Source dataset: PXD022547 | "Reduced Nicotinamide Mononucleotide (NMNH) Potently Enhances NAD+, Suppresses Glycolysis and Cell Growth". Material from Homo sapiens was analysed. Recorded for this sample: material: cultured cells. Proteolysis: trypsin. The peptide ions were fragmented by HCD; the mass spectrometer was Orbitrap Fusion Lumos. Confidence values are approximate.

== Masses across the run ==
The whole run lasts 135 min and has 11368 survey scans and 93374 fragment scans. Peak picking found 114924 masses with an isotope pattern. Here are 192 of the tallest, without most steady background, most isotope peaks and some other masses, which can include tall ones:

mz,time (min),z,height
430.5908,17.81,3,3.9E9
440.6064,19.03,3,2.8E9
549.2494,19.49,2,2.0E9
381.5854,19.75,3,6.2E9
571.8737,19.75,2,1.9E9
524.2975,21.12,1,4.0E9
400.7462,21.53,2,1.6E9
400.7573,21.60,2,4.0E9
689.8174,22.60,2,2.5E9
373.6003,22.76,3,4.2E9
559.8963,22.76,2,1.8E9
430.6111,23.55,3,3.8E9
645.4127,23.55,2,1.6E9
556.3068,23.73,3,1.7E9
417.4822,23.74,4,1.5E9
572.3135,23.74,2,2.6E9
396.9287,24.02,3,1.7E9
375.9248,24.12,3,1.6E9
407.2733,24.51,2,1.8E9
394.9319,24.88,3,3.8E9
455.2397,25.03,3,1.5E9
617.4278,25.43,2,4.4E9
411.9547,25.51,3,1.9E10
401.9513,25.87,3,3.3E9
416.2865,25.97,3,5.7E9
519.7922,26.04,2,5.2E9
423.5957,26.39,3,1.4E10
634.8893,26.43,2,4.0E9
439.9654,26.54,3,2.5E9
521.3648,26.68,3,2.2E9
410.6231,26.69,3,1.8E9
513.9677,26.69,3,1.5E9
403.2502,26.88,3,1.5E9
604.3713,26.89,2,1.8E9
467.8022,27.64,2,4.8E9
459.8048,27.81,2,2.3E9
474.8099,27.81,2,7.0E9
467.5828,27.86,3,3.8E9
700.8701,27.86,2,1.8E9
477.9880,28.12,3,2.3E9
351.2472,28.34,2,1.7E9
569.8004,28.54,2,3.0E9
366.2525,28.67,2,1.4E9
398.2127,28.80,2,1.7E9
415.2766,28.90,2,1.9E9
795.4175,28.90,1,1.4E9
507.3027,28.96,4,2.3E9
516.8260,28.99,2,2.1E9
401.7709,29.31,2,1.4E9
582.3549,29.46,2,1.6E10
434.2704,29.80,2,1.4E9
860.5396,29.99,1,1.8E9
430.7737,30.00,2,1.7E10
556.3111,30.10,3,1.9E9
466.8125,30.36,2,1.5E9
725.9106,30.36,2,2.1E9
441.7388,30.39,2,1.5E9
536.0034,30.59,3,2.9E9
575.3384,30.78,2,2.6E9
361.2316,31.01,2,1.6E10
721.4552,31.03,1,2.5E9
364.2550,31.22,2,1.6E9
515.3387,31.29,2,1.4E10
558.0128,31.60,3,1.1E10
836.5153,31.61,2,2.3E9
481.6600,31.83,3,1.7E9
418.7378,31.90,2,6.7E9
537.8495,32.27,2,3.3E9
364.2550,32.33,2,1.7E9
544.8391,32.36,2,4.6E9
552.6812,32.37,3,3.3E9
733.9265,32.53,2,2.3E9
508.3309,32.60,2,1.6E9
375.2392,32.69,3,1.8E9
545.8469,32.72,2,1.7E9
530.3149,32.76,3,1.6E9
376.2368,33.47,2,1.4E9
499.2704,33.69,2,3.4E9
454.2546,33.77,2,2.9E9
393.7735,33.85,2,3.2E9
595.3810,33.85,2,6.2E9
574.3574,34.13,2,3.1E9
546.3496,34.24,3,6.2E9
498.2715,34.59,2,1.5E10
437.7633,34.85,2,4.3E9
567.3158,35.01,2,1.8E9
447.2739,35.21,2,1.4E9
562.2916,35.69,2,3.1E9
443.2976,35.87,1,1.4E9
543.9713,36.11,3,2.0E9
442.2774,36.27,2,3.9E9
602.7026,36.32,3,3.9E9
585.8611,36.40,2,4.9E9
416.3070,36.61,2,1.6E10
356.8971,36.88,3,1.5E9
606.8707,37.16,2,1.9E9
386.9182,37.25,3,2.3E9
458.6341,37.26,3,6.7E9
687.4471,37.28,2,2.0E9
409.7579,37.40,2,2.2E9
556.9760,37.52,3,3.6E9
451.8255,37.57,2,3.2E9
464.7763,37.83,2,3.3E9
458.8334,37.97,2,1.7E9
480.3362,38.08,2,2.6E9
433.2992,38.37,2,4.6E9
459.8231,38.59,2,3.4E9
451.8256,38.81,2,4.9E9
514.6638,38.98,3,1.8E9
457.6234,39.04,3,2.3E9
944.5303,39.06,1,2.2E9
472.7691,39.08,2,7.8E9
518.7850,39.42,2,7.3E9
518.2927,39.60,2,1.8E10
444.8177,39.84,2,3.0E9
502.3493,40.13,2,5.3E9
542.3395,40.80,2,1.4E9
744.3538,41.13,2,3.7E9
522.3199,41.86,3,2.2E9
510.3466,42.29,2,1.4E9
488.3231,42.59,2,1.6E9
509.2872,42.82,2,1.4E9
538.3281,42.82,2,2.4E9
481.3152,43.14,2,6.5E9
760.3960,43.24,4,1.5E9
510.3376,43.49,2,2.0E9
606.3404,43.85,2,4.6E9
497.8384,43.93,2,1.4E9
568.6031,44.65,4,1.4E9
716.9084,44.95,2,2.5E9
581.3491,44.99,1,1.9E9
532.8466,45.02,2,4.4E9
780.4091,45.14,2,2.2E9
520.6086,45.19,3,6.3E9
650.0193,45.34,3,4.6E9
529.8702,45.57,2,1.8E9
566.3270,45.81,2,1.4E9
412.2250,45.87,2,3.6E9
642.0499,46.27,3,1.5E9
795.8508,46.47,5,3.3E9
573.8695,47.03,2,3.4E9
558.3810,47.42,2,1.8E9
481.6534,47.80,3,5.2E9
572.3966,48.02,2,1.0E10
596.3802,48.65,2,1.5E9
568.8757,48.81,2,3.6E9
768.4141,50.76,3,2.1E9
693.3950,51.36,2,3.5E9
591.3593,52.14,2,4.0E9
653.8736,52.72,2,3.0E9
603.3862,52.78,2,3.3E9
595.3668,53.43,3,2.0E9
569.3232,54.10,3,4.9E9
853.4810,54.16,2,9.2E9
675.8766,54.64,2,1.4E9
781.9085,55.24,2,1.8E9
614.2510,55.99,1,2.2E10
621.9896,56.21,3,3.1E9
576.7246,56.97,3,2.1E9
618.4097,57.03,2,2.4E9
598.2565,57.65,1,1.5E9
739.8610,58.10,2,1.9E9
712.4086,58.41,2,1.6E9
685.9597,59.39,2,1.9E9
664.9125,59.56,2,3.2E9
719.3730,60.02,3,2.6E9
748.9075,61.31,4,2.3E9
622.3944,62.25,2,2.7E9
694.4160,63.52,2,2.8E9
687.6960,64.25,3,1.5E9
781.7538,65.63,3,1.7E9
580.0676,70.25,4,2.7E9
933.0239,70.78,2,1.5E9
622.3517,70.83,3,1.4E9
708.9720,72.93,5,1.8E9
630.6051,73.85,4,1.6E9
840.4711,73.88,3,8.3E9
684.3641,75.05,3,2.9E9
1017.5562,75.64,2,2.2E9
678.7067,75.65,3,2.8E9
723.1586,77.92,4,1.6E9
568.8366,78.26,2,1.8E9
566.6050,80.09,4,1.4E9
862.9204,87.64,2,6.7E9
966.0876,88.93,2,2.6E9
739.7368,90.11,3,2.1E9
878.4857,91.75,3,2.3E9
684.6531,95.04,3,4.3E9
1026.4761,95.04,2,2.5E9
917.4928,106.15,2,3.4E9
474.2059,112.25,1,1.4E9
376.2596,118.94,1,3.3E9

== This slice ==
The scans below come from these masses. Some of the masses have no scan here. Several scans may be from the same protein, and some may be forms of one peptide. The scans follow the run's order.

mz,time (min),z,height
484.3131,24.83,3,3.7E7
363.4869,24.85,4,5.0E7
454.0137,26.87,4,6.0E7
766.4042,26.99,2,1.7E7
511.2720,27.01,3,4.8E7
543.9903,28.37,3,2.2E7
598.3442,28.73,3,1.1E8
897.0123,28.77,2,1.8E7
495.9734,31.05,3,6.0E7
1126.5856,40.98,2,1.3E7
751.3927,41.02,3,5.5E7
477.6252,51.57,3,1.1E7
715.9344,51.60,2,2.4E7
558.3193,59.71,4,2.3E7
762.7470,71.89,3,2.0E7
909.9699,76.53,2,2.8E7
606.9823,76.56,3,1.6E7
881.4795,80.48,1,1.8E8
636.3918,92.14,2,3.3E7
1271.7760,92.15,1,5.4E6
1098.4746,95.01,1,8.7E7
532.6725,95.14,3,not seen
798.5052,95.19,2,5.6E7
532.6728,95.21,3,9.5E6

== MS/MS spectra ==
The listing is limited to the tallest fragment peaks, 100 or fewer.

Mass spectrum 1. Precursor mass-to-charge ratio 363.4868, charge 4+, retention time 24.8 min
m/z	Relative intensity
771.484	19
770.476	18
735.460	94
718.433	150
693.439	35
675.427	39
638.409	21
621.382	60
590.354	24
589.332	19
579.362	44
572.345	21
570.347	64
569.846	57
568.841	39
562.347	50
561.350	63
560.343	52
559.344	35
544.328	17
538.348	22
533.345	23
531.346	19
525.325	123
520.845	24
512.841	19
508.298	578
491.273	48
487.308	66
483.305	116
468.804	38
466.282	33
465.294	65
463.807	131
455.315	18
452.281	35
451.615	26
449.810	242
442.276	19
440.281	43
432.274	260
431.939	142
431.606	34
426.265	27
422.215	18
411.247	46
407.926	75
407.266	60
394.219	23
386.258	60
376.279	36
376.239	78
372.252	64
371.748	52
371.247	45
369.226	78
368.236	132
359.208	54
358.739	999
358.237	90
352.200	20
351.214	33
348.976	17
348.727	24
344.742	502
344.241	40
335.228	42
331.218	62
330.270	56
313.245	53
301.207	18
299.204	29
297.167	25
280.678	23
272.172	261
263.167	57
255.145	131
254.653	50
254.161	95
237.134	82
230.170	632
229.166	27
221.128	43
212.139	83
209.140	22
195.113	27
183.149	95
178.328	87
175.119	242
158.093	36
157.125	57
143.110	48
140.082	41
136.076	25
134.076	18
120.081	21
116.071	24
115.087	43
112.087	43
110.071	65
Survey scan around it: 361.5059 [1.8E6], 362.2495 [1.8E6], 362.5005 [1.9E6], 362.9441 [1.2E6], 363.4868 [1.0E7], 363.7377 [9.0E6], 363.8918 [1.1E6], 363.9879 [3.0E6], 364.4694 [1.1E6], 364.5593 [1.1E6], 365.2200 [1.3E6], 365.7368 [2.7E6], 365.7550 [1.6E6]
Candidate: [TMT6plex]-EK[TMT6plex]PLPRPR (99%)
From: Ribosome biogenesis regulatory protein homolog (RRS1, Q15050)
Peak labels: 112.087 (imm(R-NH3)) | 158.093 (y1-NH3) | 175.119 (y1) | 230.170 (whole tag) | 254.161 (y2-H2O) | 254.653 (y4-NH3(2+)) | 255.145 (y2-NH3) | 263.167 (y4(2+)) | 272.172 (y2) | 331.218 (a1) | 351.214 (int(PRP)) | 358.739 (b2(2+)) | 368.236 (y6(2+)) | 407.266 (b3(2+)) | 411.247 (y3-NH3) | 463.807 (b4(2+)) | 508.298 (y4-NH3) | 525.325 (y4) | 538.348 (y7-NH3(2+)) | 561.350 (int(PLPRP)) | 621.382 (y5-NH3) | 638.409 (y5) | 718.433 (y6-NH3) | 735.460 (y6)

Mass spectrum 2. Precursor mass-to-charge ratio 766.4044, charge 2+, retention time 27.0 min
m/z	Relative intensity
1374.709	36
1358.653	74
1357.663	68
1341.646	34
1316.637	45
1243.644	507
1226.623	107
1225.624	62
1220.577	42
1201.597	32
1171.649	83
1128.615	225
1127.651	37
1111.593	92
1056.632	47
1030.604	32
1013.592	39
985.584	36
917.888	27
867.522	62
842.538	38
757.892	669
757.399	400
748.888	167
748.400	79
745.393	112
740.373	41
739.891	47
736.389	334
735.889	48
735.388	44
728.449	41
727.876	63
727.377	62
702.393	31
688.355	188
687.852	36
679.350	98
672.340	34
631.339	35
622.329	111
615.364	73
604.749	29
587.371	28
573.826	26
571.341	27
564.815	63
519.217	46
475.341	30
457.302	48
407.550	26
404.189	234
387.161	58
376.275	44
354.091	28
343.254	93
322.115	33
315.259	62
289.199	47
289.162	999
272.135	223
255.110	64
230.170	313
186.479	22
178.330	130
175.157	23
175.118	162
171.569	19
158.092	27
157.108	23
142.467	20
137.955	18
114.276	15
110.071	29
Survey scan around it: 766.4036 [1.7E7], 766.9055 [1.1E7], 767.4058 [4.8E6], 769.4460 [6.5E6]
Candidate: [TMT6plex]-LNGTLREDDNR (99%)
From: Splicing factor 1 (SF1, Q15637)
Peak labels: 157.108 (y1-H2O) | 158.092 (y1-NH3) | 175.118 (y1) | 230.170 (whole tag) | 272.135 (y2-NH3) | 289.162 (y2) | 315.259 (a1) | 343.254 (b1) | 387.161 (y3-NH3) | 404.189 (y3) | 457.302 (b2) | 519.217 (y4) | 564.815 (b8(2+)) | 587.371 (a4) | 615.364 (b4) | 622.329 (b9(2+)) | 679.350 (b10(2+)) | 728.449 (b5) | 757.399 (precursor-H2O(2+)) | 757.892 (precursor-NH3(2+)) | 867.522 (b6-NH3) | 1013.592 (b7) | 1111.593 (b8-NH3) | 1128.615 (b8) | 1225.624 (b9-H2O) | 1226.623 (b9-NH3) | 1243.644 (b9)

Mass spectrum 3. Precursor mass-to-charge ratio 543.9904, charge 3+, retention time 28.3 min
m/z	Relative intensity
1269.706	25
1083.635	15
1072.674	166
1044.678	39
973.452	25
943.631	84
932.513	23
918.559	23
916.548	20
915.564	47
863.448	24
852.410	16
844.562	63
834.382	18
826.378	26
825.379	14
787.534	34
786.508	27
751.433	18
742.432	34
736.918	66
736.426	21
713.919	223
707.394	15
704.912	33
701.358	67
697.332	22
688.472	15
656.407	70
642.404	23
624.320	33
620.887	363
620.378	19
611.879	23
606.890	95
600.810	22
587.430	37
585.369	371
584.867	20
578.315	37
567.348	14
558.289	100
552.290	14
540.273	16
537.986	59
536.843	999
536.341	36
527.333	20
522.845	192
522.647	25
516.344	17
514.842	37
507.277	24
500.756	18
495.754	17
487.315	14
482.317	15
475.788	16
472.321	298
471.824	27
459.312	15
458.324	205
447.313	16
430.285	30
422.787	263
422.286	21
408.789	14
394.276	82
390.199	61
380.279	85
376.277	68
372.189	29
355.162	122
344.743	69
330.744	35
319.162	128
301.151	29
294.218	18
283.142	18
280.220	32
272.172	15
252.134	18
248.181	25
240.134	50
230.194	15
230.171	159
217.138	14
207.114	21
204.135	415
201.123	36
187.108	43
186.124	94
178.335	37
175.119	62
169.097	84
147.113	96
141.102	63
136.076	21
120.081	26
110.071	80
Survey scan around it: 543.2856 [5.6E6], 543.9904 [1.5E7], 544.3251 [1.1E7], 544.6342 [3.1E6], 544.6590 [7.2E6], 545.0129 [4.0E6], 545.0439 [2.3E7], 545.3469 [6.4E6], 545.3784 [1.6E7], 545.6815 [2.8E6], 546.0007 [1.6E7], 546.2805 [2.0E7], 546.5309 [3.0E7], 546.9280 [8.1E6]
Candidate: not identified

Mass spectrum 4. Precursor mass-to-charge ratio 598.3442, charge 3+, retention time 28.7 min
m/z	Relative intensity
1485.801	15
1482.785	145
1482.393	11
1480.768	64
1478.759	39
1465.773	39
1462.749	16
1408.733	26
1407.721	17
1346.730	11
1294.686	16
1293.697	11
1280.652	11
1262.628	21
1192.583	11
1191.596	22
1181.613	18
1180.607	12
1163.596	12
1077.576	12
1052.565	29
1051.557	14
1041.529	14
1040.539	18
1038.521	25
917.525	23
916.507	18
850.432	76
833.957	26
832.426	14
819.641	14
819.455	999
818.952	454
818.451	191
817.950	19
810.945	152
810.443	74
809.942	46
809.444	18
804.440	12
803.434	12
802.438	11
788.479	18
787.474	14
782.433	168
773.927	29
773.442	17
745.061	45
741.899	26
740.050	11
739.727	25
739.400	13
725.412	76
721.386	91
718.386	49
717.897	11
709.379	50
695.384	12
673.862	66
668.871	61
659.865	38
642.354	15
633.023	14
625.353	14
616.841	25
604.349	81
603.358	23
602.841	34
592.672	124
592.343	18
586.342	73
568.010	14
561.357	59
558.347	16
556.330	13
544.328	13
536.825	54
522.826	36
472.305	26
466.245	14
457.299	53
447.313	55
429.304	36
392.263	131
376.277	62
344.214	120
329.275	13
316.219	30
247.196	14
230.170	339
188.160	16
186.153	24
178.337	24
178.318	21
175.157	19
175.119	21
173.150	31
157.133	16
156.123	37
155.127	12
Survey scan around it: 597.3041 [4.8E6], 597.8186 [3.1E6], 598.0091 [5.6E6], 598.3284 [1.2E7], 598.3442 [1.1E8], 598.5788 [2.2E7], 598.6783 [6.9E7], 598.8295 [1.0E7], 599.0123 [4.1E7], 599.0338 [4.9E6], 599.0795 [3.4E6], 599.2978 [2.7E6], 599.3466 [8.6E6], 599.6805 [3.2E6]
Candidate: [TMT6plex]-NIEK[TMT6plex]EC[Carbamidomethyl]NAK[TMT6plex] (99%)
From: Splicing factor 1 (SF1, Q15637)
Peak labels: 230.170 (whole tag) | 316.219 (a1) | 344.214 (b1) | 376.277 (y1) | 429.304 (a2) | 447.313 (y2) | 457.299 (b2) | 472.305 (b4(2+)) | 536.825 (b5(2+)) | 544.328 (y3-NH3) | 558.347 (a3) | 561.357 (y3) | 586.342 (b3) | 592.343 (precursor-H2O(3+)) | 592.672 (precursor-NH3(3+)) | 604.349 (y6(2+)) | 616.841 (b6(2+)) | 659.865 (y7-H2O(2+)) | 668.871 (y7(2+)) | 673.862 (b7(2+)) | 709.379 (b8(2+)) | 721.386 (y4) | 725.412 (y8(2+)) | 832.426 (y5-H2O) | 850.432 (y5) | 1346.730 (b7)

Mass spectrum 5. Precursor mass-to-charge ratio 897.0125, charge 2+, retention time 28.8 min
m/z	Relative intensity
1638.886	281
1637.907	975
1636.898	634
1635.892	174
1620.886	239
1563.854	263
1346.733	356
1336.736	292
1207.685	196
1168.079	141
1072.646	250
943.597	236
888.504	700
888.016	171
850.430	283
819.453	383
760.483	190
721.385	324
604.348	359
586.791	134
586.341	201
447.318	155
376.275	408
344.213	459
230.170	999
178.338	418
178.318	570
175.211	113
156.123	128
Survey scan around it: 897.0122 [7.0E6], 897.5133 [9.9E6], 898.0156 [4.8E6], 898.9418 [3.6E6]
Same neutral mass as scan 4, at another charge and at about the same time. The peaks in common include that scan's b1, b3, b7, y1, y2, y4, y5 and y6(2+).
Candidate: [TMT6plex]-NIEK[TMT6plex]EC[Carbamidomethyl]NAK[TMT6plex] (99%)
From: Splicing factor 1 (SF1, Q15637)
Peak labels: 230.170 (whole tag) | 344.213 (b1) | 376.275 (y1) | 447.318 (y2) | 586.341 (b3) | 604.348 (y6(2+)) | 721.385 (y4) | 850.430 (y5) | 888.016 (precursor-H2O(2+)) | 888.504 (precursor-NH3(2+)) | 943.597 (b4) | 1072.646 (b5) | 1207.685 (y6) | 1336.736 (y7) | 1346.733 (b7)

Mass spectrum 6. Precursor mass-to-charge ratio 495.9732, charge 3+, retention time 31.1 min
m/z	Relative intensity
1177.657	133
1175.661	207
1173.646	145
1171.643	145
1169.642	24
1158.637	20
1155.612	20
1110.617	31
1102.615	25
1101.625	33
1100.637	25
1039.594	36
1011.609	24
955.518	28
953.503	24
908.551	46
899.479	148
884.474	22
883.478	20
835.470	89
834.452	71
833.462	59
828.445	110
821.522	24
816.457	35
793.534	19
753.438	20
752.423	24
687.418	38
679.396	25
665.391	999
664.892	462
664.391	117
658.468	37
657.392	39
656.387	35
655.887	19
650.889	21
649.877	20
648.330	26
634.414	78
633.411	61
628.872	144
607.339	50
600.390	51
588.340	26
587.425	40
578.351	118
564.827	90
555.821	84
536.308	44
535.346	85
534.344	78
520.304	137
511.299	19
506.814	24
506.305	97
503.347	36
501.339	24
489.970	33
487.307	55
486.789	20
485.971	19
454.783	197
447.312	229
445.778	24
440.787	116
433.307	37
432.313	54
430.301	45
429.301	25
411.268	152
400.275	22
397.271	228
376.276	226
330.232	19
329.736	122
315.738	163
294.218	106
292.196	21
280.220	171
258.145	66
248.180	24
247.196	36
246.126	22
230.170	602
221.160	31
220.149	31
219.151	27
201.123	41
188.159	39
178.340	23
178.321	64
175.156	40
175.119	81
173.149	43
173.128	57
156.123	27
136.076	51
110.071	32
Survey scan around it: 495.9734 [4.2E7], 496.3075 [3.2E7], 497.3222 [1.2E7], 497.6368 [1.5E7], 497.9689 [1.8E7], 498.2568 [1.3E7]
Candidate: [TMT6plex]-K[TMT6plex]AYSMAK[TMT6plex] (99%)
From: Profilin-2 (PFN2, P35080)
Peak labels: 136.076 (imm(Y)) | 230.170 (whole tag) | 294.218 (b1(2+)) | 329.736 (b2(2+)) | 376.276 (y1) | 411.268 (b3(2+)) | 429.301 (y2-H2O) | 445.778 (b4-H2O(2+)) | 447.312 (y2) | 454.783 (b4(2+)) | 489.970 (precursor-H2O(3+)) | 511.299 (b5-H2O(2+)) | 520.304 (b5(2+)) | 555.821 (b6(2+)) | 578.351 (y3) | 587.425 (b1) | 658.468 (b2) | 665.391 (y4) | 793.534 (a3) | 821.522 (b3) | 828.445 (y5) | 899.479 (y6) | 908.551 (b4) | 1011.609 (a5) | 1039.594 (b5) | 1110.617 (b6)

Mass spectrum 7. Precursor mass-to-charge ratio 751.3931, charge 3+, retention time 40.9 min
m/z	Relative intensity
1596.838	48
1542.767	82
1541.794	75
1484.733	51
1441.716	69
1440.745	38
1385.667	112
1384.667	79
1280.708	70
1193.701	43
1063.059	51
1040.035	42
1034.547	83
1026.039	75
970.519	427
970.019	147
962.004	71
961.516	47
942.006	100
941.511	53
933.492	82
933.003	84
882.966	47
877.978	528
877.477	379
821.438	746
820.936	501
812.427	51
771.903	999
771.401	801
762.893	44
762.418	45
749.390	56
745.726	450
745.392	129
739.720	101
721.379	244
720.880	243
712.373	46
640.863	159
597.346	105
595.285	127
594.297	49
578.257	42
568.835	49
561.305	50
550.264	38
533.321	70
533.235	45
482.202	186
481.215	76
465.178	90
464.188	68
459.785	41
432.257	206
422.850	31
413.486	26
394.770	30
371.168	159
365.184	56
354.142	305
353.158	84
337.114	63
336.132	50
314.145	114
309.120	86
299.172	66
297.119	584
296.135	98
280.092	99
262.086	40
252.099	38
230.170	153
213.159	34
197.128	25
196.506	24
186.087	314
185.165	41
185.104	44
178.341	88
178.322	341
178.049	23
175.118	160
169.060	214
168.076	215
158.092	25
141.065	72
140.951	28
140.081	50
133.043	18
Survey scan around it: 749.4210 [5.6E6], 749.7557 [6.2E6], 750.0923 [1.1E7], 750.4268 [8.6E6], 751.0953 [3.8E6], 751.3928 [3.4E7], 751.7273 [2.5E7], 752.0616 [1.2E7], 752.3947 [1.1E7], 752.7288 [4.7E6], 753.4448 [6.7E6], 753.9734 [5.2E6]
Candidate: QGQGQLVTC[Carbamidomethyl]SGAFK[TMT6plex]EGSLR (99%)
From: DNA damage-binding protein 1 (DDB1, Q16531)
Peak labels: 133.043 (imm(C(cam))) | 158.092 (a2) | 168.076 (b2-H2O) | 169.060 (b2-NH3) | 175.118 (y1) | 185.165 (int(LV-CO)) | 186.087 (b2) | 213.159 (int(LV)) | 230.170 (whole tag) | 262.086 (int(TC[Carbamidomethyl])) | 296.135 (b3-H2O) | 297.119 (b3-NH3) | 299.172 (int(GQL)) | 314.145 (b3) | 353.158 (b4-H2O) | 354.142 (b4-NH3) | 371.168 (b4) | 432.257 (y4) | 459.785 (y6(2+)) | 481.215 (b5-H2O) | 482.202 (b5-NH3) | 533.321 (y7(2+)) | 561.305 (y5) | 568.835 (y8(2+)) | 594.297 (b6-H2O) | 595.285 (b6-NH3) | 597.346 (y9(2+)) | 640.863 (y10(2+)) | 720.880 (y11(2+)) | 721.379 (y11(2+) iso1) | 745.392 (precursor-H2O(3+)) | 745.726 (precursor-NH3(3+)) | 762.893 (y12-NH3(2+)) | 771.401 (y12(2+)) | 771.903 (y12(2+) iso1) | 812.427 (b8) | 820.936 (y13(2+)) | 821.438 (y13(2+) iso1) | 877.477 (y14(2+)) | 877.978 (y14(2+) iso1) | 933.003 (y15-NH3(2+)) | 941.511 (y15(2+)) | 942.006 (y15(2+) iso1) | 970.019 (y16(2+)) | 1280.708 (y10) | 1440.745 (y11) | 1541.794 (y12)

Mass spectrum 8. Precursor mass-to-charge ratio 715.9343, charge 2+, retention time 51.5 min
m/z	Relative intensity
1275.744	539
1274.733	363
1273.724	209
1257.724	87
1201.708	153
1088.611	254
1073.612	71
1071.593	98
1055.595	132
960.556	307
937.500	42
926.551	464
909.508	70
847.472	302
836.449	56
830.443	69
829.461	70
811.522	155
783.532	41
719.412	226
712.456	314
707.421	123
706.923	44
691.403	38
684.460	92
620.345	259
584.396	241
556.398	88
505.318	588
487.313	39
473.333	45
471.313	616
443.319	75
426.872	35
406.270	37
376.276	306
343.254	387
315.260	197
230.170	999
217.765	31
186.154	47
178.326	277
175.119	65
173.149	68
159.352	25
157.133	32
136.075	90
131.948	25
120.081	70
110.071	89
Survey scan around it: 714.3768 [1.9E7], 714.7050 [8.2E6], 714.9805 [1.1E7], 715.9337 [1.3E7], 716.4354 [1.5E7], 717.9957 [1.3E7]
Candidate: [TMT6plex]-LQIQVDEK[TMT6plex] (99%)
From: Iron-sulfur cluster assembly enzyme ISCU (ISCU, Q9H1K1)
Peak labels: 230.170 (whole tag) | 315.260 (a1) | 343.254 (b1) | 376.276 (y1) | 443.319 (a2) | 471.313 (b2) | 487.313 (y2-H2O) | 505.318 (y2) | 556.398 (a3) | 584.396 (b3) | 620.345 (y3) | 684.460 (a4) | 706.923 (precursor-H2O(2+)) | 707.421 (precursor-NH3(2+)) | 712.456 (b4) | 719.412 (y4) | 783.532 (a5) | 811.522 (b5) | 829.461 (y5-H2O) | 830.443 (y5-NH3) | 847.472 (y5) | 926.551 (b6) | 960.556 (y6) | 1055.595 (b7) | 1071.593 (y7-NH3) | 1088.611 (y7)

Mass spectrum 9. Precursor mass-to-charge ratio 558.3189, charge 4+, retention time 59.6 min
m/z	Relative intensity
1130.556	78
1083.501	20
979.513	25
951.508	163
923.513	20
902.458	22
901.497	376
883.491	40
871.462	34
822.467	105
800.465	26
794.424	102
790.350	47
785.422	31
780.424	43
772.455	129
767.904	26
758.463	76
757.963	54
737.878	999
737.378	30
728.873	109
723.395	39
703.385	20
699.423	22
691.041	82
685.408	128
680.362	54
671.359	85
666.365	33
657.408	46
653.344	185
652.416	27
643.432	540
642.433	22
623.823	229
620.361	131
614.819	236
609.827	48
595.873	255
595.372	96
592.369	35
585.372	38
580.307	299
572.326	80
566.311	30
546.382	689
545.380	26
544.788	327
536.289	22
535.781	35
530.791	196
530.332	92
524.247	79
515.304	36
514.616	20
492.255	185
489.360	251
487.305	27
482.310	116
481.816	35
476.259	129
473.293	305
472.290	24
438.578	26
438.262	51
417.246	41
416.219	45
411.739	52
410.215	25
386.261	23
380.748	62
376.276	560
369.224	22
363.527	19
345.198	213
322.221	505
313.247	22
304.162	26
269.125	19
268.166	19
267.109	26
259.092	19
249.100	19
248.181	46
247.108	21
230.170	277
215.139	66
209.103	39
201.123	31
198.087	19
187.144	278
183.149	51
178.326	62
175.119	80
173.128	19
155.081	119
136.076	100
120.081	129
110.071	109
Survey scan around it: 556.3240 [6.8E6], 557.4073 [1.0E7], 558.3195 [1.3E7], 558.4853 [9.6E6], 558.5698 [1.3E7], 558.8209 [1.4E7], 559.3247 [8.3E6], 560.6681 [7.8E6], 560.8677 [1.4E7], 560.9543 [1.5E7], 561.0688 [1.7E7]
Candidate: [TMT6plex]-N[Deamidated]GIGIHEHASIDLPGIK[TMT6plex] (99%)
From: DNA damage-binding protein 1 (DDB1, Q16531)
Peak labels: 110.071 (imm(H)) | 155.081 (int(PG)) | 173.128 (int(SI-CO)) | 201.123 (int(SI)) | 209.103 (int(HA)) | 230.170 (whole tag) | 249.100 (int(HE-H2O)) | 267.109 (int(HE)) | 268.166 (int(LPG)) | 322.221 (y4(2+)) | 345.198 (b1) | 363.527 (b8(3+)) | 376.276 (y1) | 411.739 (b6(2+)) | 416.219 (b10(3+)) | 476.259 (b7(2+)) | 487.305 (a3) | 489.360 (y2) | 492.255 (b12(3+)) | 515.304 (b3) | 535.781 (b8-H2O(2+)) | 544.788 (b8(2+)) | 546.382 (y3) | 572.326 (b4) | 580.307 (b9(2+)) | 614.819 (b10-H2O(2+)) | 623.823 (b10(2+)) | 643.432 (y4) | 671.359 (b11-H2O(2+)) | 680.362 (b11(2+)) | 685.408 (b5) | 728.873 (b12-H2O(2+)) | 737.878 (b12(2+)) | 785.422 (b13-H2O(2+)) | 794.424 (b13(2+)) | 822.467 (b6) | 871.462 (b15(2+)) | 923.513 (a7) | 951.508 (b7)

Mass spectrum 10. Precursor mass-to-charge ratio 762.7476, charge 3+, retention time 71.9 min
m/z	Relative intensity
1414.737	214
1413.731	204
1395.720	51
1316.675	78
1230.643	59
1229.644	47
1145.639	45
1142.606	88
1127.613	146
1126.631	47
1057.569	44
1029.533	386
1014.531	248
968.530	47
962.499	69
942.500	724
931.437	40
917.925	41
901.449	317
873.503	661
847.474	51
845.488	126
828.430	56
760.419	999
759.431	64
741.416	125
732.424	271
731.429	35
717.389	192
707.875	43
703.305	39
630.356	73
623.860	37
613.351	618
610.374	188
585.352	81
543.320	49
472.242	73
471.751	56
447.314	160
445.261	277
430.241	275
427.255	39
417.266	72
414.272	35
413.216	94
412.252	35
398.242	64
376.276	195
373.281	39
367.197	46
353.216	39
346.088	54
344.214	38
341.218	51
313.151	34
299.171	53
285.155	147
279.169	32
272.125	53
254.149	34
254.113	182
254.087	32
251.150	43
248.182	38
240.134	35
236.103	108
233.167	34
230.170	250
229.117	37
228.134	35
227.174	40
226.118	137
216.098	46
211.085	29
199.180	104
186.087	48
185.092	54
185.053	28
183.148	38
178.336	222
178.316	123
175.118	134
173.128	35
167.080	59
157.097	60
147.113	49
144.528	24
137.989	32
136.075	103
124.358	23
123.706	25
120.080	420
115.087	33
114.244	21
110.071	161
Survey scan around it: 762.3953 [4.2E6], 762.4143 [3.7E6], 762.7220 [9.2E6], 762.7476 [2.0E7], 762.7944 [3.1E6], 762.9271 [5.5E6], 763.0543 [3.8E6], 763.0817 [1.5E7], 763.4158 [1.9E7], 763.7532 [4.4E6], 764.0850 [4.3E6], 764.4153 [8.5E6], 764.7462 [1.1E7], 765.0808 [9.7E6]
Candidate: [TMT6plex]-GGTPAFLPSSLSPQSSLPASR (99%)
From: PDZ and LIM domain protein 2 (PDLIM2, Q96JY6)
Peak labels: 120.080 (imm(F)) | 157.097 (int(PS-CO)) | 167.080 (int(PS-H2O)) | 175.118 (y1) | 185.092 (int(PS)) | 216.098 (int(QS)) | 226.118 (int(PQ)) | 230.170 (whole tag) | 254.113 (int(PSS-H2O)) | 272.125 (int(PSS)) | 313.151 (int(SPQ)) | 344.214 (b2) | 413.216 (y4-NH3) | 417.266 (a3) | 427.255 (b3-H2O) | 430.241 (y4) | 445.261 (b3) | 471.751 (y9(2+)) | 472.242 (int(PSSLS)) | 543.320 (y5) | 585.352 (a5) | 613.351 (b5) | 630.356 (y6) | 717.389 (y7) | 732.424 (a6) | 760.419 (b6) | 828.430 (y8-NH3) | 873.503 (b7) | 942.500 (y9) | 1029.533 (y10) | 1142.606 (y11) | 1229.644 (y12) | 1230.643 (y12 iso1) | 1316.675 (y13) | 1395.720 (y14-H2O) | 1413.731 (y14) | 1414.737 (y14 iso1)

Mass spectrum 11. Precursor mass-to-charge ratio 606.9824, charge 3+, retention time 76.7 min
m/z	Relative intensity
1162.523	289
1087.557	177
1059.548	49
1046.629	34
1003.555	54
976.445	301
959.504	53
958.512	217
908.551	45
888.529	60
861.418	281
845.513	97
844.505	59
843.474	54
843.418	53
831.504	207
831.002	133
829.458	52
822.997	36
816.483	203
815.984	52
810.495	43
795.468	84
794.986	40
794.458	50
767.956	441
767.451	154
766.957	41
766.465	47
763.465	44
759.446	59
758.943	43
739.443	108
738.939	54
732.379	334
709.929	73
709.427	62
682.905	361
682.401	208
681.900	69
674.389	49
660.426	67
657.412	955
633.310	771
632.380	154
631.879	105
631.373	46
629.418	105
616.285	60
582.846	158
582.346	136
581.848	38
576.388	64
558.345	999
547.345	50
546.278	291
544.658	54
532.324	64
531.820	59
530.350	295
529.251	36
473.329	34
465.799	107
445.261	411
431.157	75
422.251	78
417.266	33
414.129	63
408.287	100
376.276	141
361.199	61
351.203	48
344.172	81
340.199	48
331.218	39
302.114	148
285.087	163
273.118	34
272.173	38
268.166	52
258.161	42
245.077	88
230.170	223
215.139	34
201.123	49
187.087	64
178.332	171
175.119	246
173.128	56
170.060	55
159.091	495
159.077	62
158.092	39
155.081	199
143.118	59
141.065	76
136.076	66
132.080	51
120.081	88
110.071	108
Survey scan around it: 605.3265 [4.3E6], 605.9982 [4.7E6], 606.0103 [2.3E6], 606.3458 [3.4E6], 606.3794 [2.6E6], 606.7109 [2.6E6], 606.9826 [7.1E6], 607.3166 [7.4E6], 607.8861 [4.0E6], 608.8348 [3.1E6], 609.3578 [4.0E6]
Candidate: [TMT6plex]-TNLVWDEVSGQWR (99%)
From: Ribosome biogenesis regulatory protein homolog (RRS1, Q15050)
Peak labels: 158.092 (y1-NH3) | 159.091 (imm(W)) | 175.119 (y1) | 230.170 (whole tag) | 245.077 (int(DE)) | 273.118 (int(SGQ)) | 302.114 (int(WD)) | 331.218 (b1) | 344.172 (y2-NH3) | 361.199 (y2) | 417.266 (a2) | 431.157 (int(WDE)) | 445.261 (b2) | 529.251 (y4-NH3) | 530.350 (a3) | 546.278 (y4) | 558.345 (b3) | 616.285 (y5-NH3) | 629.418 (a4) | 633.310 (y5) | 657.412 (b4) | 732.379 (y6) | 843.418 (y7-H2O) | 861.418 (y7) | 958.512 (b6) | 976.445 (y8) | 1087.557 (b7) | 1162.523 (y9)

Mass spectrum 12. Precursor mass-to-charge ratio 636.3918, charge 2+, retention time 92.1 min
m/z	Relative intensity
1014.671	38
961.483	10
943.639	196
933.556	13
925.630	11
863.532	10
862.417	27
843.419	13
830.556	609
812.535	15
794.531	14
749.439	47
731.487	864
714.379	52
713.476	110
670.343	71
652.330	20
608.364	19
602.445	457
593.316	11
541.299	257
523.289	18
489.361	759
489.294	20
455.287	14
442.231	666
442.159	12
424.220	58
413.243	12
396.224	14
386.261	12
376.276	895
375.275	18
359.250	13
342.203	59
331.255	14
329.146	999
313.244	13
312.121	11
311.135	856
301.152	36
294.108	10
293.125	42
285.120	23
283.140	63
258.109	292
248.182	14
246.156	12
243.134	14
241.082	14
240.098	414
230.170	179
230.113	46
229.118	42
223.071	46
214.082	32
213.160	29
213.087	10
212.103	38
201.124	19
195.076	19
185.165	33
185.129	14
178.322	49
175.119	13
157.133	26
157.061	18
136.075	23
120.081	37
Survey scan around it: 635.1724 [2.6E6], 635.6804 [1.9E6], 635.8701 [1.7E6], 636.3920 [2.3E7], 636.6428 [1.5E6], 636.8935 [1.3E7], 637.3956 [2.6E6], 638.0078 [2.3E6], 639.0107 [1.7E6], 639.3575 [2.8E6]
Candidate: GELIQELIK[TMT6plex] (98%)
From: Phosphatidate phosphatase LPIN3 (LPIN3, Q9BQK8)
Peak labels: 230.170 (whole tag) | 359.250 (y1-NH3) | 376.276 (y1) | 413.243 (b4) | 489.361 (y2) | 523.289 (b5-H2O) | 541.299 (b5) | 602.445 (y3) | 652.330 (b6-H2O) | 670.343 (b6) | 713.476 (y4-H2O) | 731.487 (y4)

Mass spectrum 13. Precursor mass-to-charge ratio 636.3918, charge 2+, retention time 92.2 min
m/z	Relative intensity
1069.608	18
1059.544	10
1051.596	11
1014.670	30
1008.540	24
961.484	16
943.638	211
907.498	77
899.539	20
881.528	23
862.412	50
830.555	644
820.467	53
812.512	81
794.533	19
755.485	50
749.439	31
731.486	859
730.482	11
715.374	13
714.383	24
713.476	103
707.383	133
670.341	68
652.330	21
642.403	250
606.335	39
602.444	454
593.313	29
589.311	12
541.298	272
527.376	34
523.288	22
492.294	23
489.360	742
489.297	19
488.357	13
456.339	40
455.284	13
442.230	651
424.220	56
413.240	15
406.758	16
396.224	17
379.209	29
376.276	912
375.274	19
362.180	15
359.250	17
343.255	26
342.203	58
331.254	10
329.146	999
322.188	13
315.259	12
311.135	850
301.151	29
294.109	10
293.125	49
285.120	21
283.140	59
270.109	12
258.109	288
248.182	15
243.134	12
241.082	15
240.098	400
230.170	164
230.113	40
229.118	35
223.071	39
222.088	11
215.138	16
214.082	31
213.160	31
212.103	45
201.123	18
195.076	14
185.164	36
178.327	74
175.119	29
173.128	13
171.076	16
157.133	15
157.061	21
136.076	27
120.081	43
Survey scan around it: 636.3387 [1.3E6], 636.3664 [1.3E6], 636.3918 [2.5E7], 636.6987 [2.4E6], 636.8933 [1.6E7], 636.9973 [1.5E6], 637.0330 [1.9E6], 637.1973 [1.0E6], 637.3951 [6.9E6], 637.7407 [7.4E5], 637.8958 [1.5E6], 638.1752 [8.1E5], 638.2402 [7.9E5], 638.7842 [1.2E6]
Same precursor as scan 12 and at about the same time. Recurring here: that scan's b4, b5, b6, y1, y2, y3 and y4.
Candidate: GELIQELIK[TMT6plex] (98%)
From: Phosphatidate phosphatase LPIN3 (LPIN3, Q9BQK8)
Peak labels: 230.170 (whole tag) | 359.250 (y1-NH3) | 376.276 (y1) | 413.240 (b4) | 489.360 (y2) | 523.288 (b5-H2O) | 541.298 (b5) | 602.444 (y3) | 652.330 (b6-H2O) | 670.341 (b6) | 713.476 (y4-H2O) | 731.486 (y4)

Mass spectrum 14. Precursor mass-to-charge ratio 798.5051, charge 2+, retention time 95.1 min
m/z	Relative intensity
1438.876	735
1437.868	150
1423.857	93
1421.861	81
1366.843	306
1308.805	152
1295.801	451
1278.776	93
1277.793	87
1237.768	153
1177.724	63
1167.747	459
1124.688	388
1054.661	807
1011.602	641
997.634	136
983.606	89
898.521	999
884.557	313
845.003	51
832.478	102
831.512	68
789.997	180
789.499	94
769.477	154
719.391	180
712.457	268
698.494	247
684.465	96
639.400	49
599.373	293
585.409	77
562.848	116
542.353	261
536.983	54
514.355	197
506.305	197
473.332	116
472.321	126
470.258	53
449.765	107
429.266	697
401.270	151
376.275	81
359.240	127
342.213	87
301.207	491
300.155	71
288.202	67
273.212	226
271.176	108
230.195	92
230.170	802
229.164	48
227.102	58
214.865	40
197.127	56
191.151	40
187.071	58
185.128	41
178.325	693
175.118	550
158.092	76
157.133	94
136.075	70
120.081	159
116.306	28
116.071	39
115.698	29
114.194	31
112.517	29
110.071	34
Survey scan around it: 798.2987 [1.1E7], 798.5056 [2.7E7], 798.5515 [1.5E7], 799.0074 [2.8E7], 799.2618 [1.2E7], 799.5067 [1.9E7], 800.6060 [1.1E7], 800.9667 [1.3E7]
Candidate: [TMT6plex]-AQLGLGEIILAIR (99%)
From: Tetratricopeptide repeat protein 33 (TTC33, Q6PID6)
Peak labels: 157.133 (int(LA-CO)) | 158.092 (y1-NH3) | 175.118 (y1) | 185.128 (int(LA)) | 187.071 (int(GE)) | 230.170 (whole tag) | 271.176 (y2-NH3) | 273.212 (a1) | 288.202 (y2) | 300.155 (int(LGE)) | 301.207 (b1) | 342.213 (y3-NH3) | 359.240 (y3) | 401.270 (a2) | 429.266 (b2) | 472.321 (y4) | 514.355 (a3) | 542.353 (b3) | 585.409 (y5) | 599.373 (b4) | 639.400 (y12-H2O(2+)) | 684.465 (a5) | 698.494 (y6) | 712.457 (b5) | 769.477 (b6) | 789.499 (precursor-H2O(2+)) | 789.997 (precursor-NH3(2+)) | 884.557 (y8) | 898.521 (b7) | 983.606 (a8) | 997.634 (y9) | 1011.602 (b8) | 1054.661 (y10) | 1124.688 (b9) | 1167.747 (y11) | 1237.768 (b10) | 1277.793 (y12-H2O) | 1278.776 (y12-NH3) | 1295.801 (y12) | 1308.805 (b11)

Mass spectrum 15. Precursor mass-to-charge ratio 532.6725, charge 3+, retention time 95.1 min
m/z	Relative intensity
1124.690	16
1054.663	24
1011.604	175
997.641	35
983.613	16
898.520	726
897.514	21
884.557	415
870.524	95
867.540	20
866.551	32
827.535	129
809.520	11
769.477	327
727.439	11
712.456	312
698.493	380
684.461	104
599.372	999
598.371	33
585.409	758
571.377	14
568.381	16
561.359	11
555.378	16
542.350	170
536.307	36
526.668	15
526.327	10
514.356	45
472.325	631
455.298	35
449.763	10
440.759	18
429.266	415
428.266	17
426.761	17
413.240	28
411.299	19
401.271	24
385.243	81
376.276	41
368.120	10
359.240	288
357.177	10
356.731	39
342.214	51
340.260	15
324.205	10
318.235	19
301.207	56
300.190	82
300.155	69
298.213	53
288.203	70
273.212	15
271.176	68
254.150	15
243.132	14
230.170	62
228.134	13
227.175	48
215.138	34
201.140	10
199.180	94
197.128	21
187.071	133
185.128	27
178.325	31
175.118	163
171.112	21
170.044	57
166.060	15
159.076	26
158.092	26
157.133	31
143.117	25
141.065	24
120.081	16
Same neutral mass as scan 14, in a different charge state and at about the same time. Recurring here: scan 14's y2, y3, y4, y5, y6, y8, y9 and y10.
Candidate: [TMT6plex]-AQLGLGEIILAIR (99%)
From: Tetratricopeptide repeat protein 33 (TTC33, Q6PID6)
Peak labels: 143.117 (int(LG-CO)) | 157.133 (int(LA-CO)) | 158.092 (y1-NH3) | 159.076 (int(GE-CO)) | 171.112 (int(LG)) | 175.118 (y1) | 185.128 (int(LA)) | 187.071 (int(GE)) | 199.180 (int(II-CO)) | 215.138 (int(EI-CO)) | 227.175 (int(II)) | 228.134 (int(GLG)) | 230.170 (whole tag) | 243.132 (int(EI)) | 271.176 (y2-NH3) | 273.212 (a1) | 288.203 (y2) | 298.213 (int(ILA)) | 300.155 (int(LGE)) | 301.207 (b1) | 340.260 (int(IIL)) | 342.214 (y3-NH3) | 357.177 (int(GLGE)) | 359.240 (y3) | 401.271 (a2) | 411.299 (int(IILA)) | 413.240 (int(LGEI)) | 429.266 (b2) | 455.298 (y4-NH3) | 472.325 (y4) | 514.356 (a3) | 526.668 (precursor-H2O(3+)) | 542.350 (b3) | 568.381 (y5-NH3) | 571.377 (a4) | 585.409 (y5) | 599.372 (b4) | 684.461 (a5) | 698.493 (y6) | 712.456 (b5) | 769.477 (b6) | 809.520 (y7-H2O) | 827.535 (y7) | 866.551 (y8-H2O) | 870.524 (a7) | 884.557 (y8) | 898.520 (b7) | 983.613 (a8) | 997.641 (y9) | 1011.604 (b8) | 1054.663 (y10) | 1124.690 (b9)

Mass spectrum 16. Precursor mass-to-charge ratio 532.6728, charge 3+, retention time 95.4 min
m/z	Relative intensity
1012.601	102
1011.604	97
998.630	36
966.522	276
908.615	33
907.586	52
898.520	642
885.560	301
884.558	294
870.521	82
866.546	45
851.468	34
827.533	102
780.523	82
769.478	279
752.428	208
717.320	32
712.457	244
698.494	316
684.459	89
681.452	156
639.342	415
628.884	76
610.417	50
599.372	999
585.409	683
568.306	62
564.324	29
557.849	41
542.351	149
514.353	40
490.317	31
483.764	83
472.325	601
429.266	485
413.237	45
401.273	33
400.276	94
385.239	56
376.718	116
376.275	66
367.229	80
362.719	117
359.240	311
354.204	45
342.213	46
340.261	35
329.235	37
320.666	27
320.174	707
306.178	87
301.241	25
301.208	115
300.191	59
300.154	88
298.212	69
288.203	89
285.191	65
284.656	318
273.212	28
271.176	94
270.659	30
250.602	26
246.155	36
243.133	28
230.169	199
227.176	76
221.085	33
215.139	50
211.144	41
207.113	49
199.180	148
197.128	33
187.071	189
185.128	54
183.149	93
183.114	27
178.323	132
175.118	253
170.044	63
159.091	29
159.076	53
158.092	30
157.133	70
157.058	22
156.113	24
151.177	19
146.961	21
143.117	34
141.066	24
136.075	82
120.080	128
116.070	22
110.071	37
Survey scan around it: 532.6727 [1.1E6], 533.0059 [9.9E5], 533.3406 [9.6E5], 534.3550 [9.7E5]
The same precursor as scan 15 and at about the same time. Shared peaks include that scan's y1, y2, y3, y4, y5, y6, y7 and y8.
Candidate: [TMT6plex]-AQLGLGEIILAIR (99%)
From: Tetratricopeptide repeat protein 33 (TTC33, Q6PID6)
Peak labels: 157.133 (int(LA-CO)) | 158.092 (y1-NH3) | 159.076 (int(GE-CO)) | 175.118 (y1) | 185.128 (int(LA)) | 187.071 (int(GE)) | 199.180 (int(II-CO)) | 215.139 (int(EI-CO)) | 227.176 (int(II)) | 230.169 (whole tag) | 243.133 (int(EI)) | 271.176 (y2-NH3) | 273.212 (a1) | 288.203 (y2) | 298.212 (int(ILA)) | 300.154 (int(LGE)) | 301.208 (b1) | 340.261 (int(IIL)) | 342.213 (y3-NH3) | 359.240 (y3) | 401.273 (a2) | 413.237 (int(LGEI)) | 429.266 (b2) | 472.325 (y4) | 490.317 (y9-H2O(2+)) | 514.353 (a3) | 542.351 (b3) | 585.409 (y5) | 599.372 (b4) | 684.459 (a5) | 698.494 (y6) | 712.457 (b5) | 769.478 (b6) | 827.533 (y7) | 866.546 (y8-H2O) | 870.521 (a7) | 884.558 (y8) | 885.560 (y8 iso1) | 898.520 (b7) | 1011.604 (b8) | 1012.601 (b8 iso1)

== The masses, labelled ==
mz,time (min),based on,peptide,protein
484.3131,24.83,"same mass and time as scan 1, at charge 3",[TMT6plex]-EK[TMT6plex]PLPRPR,RRS1
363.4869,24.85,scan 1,[TMT6plex]-EK[TMT6plex]PLPRPR,RRS1
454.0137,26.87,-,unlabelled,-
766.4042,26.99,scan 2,[TMT6plex]-LNGTLREDDNR,SF1
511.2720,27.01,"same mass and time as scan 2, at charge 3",[TMT6plex]-LNGTLREDDNR,SF1
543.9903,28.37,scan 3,unlabelled,-
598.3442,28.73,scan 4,[TMT6plex]-NIEK[TMT6plex]EC[Carbamidomethyl]NAK[TMT6plex],SF1
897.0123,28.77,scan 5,[TMT6plex]-NIEK[TMT6plex]EC[Carbamidomethyl]NAK[TMT6plex],SF1
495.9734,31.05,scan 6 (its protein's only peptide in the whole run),[TMT6plex]-K[TMT6plex]AYSMAK[TMT6plex],PFN2 (rests on one peptide)
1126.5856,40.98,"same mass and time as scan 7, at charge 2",QGQGQLVTC[Carbamidomethyl]SGAFK[TMT6plex]EGSLR,DDB1
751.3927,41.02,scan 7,QGQGQLVTC[Carbamidomethyl]SGAFK[TMT6plex]EGSLR,DDB1
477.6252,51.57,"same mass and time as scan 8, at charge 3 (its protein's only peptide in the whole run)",[TMT6plex]-LQIQVDEK[TMT6plex],ISCU (rests on one peptide)
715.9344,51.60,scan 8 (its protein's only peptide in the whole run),[TMT6plex]-LQIQVDEK[TMT6plex],ISCU (rests on one peptide)
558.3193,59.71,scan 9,[TMT6plex]-N[Deamidated]GIGIHEHASIDLPGIK[TMT6plex],DDB1
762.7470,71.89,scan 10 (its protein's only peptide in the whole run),[TMT6plex]-GGTPAFLPSSLSPQSSLPASR,PDLIM2 (rests on one peptide)
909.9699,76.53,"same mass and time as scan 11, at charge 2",[TMT6plex]-TNLVWDEVSGQWR,RRS1
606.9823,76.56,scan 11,[TMT6plex]-TNLVWDEVSGQWR,RRS1
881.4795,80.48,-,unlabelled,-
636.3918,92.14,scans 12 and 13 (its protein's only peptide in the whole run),GELIQELIK[TMT6plex],LPIN3 (rests on one peptide)
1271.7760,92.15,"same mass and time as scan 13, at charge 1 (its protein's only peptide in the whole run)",GELIQELIK[TMT6plex],LPIN3 (rests on one peptide)
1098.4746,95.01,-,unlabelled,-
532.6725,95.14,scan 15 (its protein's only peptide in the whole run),[TMT6plex]-AQLGLGEIILAIR,TTC33 (rests on one peptide)
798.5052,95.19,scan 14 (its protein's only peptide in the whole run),[TMT6plex]-AQLGLGEIILAIR,TTC33 (rests on one peptide)
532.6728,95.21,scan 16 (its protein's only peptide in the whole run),[TMT6plex]-AQLGLGEIILAIR,TTC33 (rests on one peptide)

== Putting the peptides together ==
- Scans 1 and 11: 2 peptides of Ribosome biogenesis regulatory protein homolog (RRS1, Q15050). These scans cover residues 102-109 and 129-141 of its 365 residues.
- Scans 2, 4 and 5: 2 peptides of Splicing factor 1 (SF1, Q15637). These scans cover residues 166-174 and 250-260 of its 639 residues.
- Scans 7 and 9: 2 peptides of DNA damage-binding protein 1 (DDB1, Q16531). These scans cover residues 370-388 and 392-408 of its 1140 residues.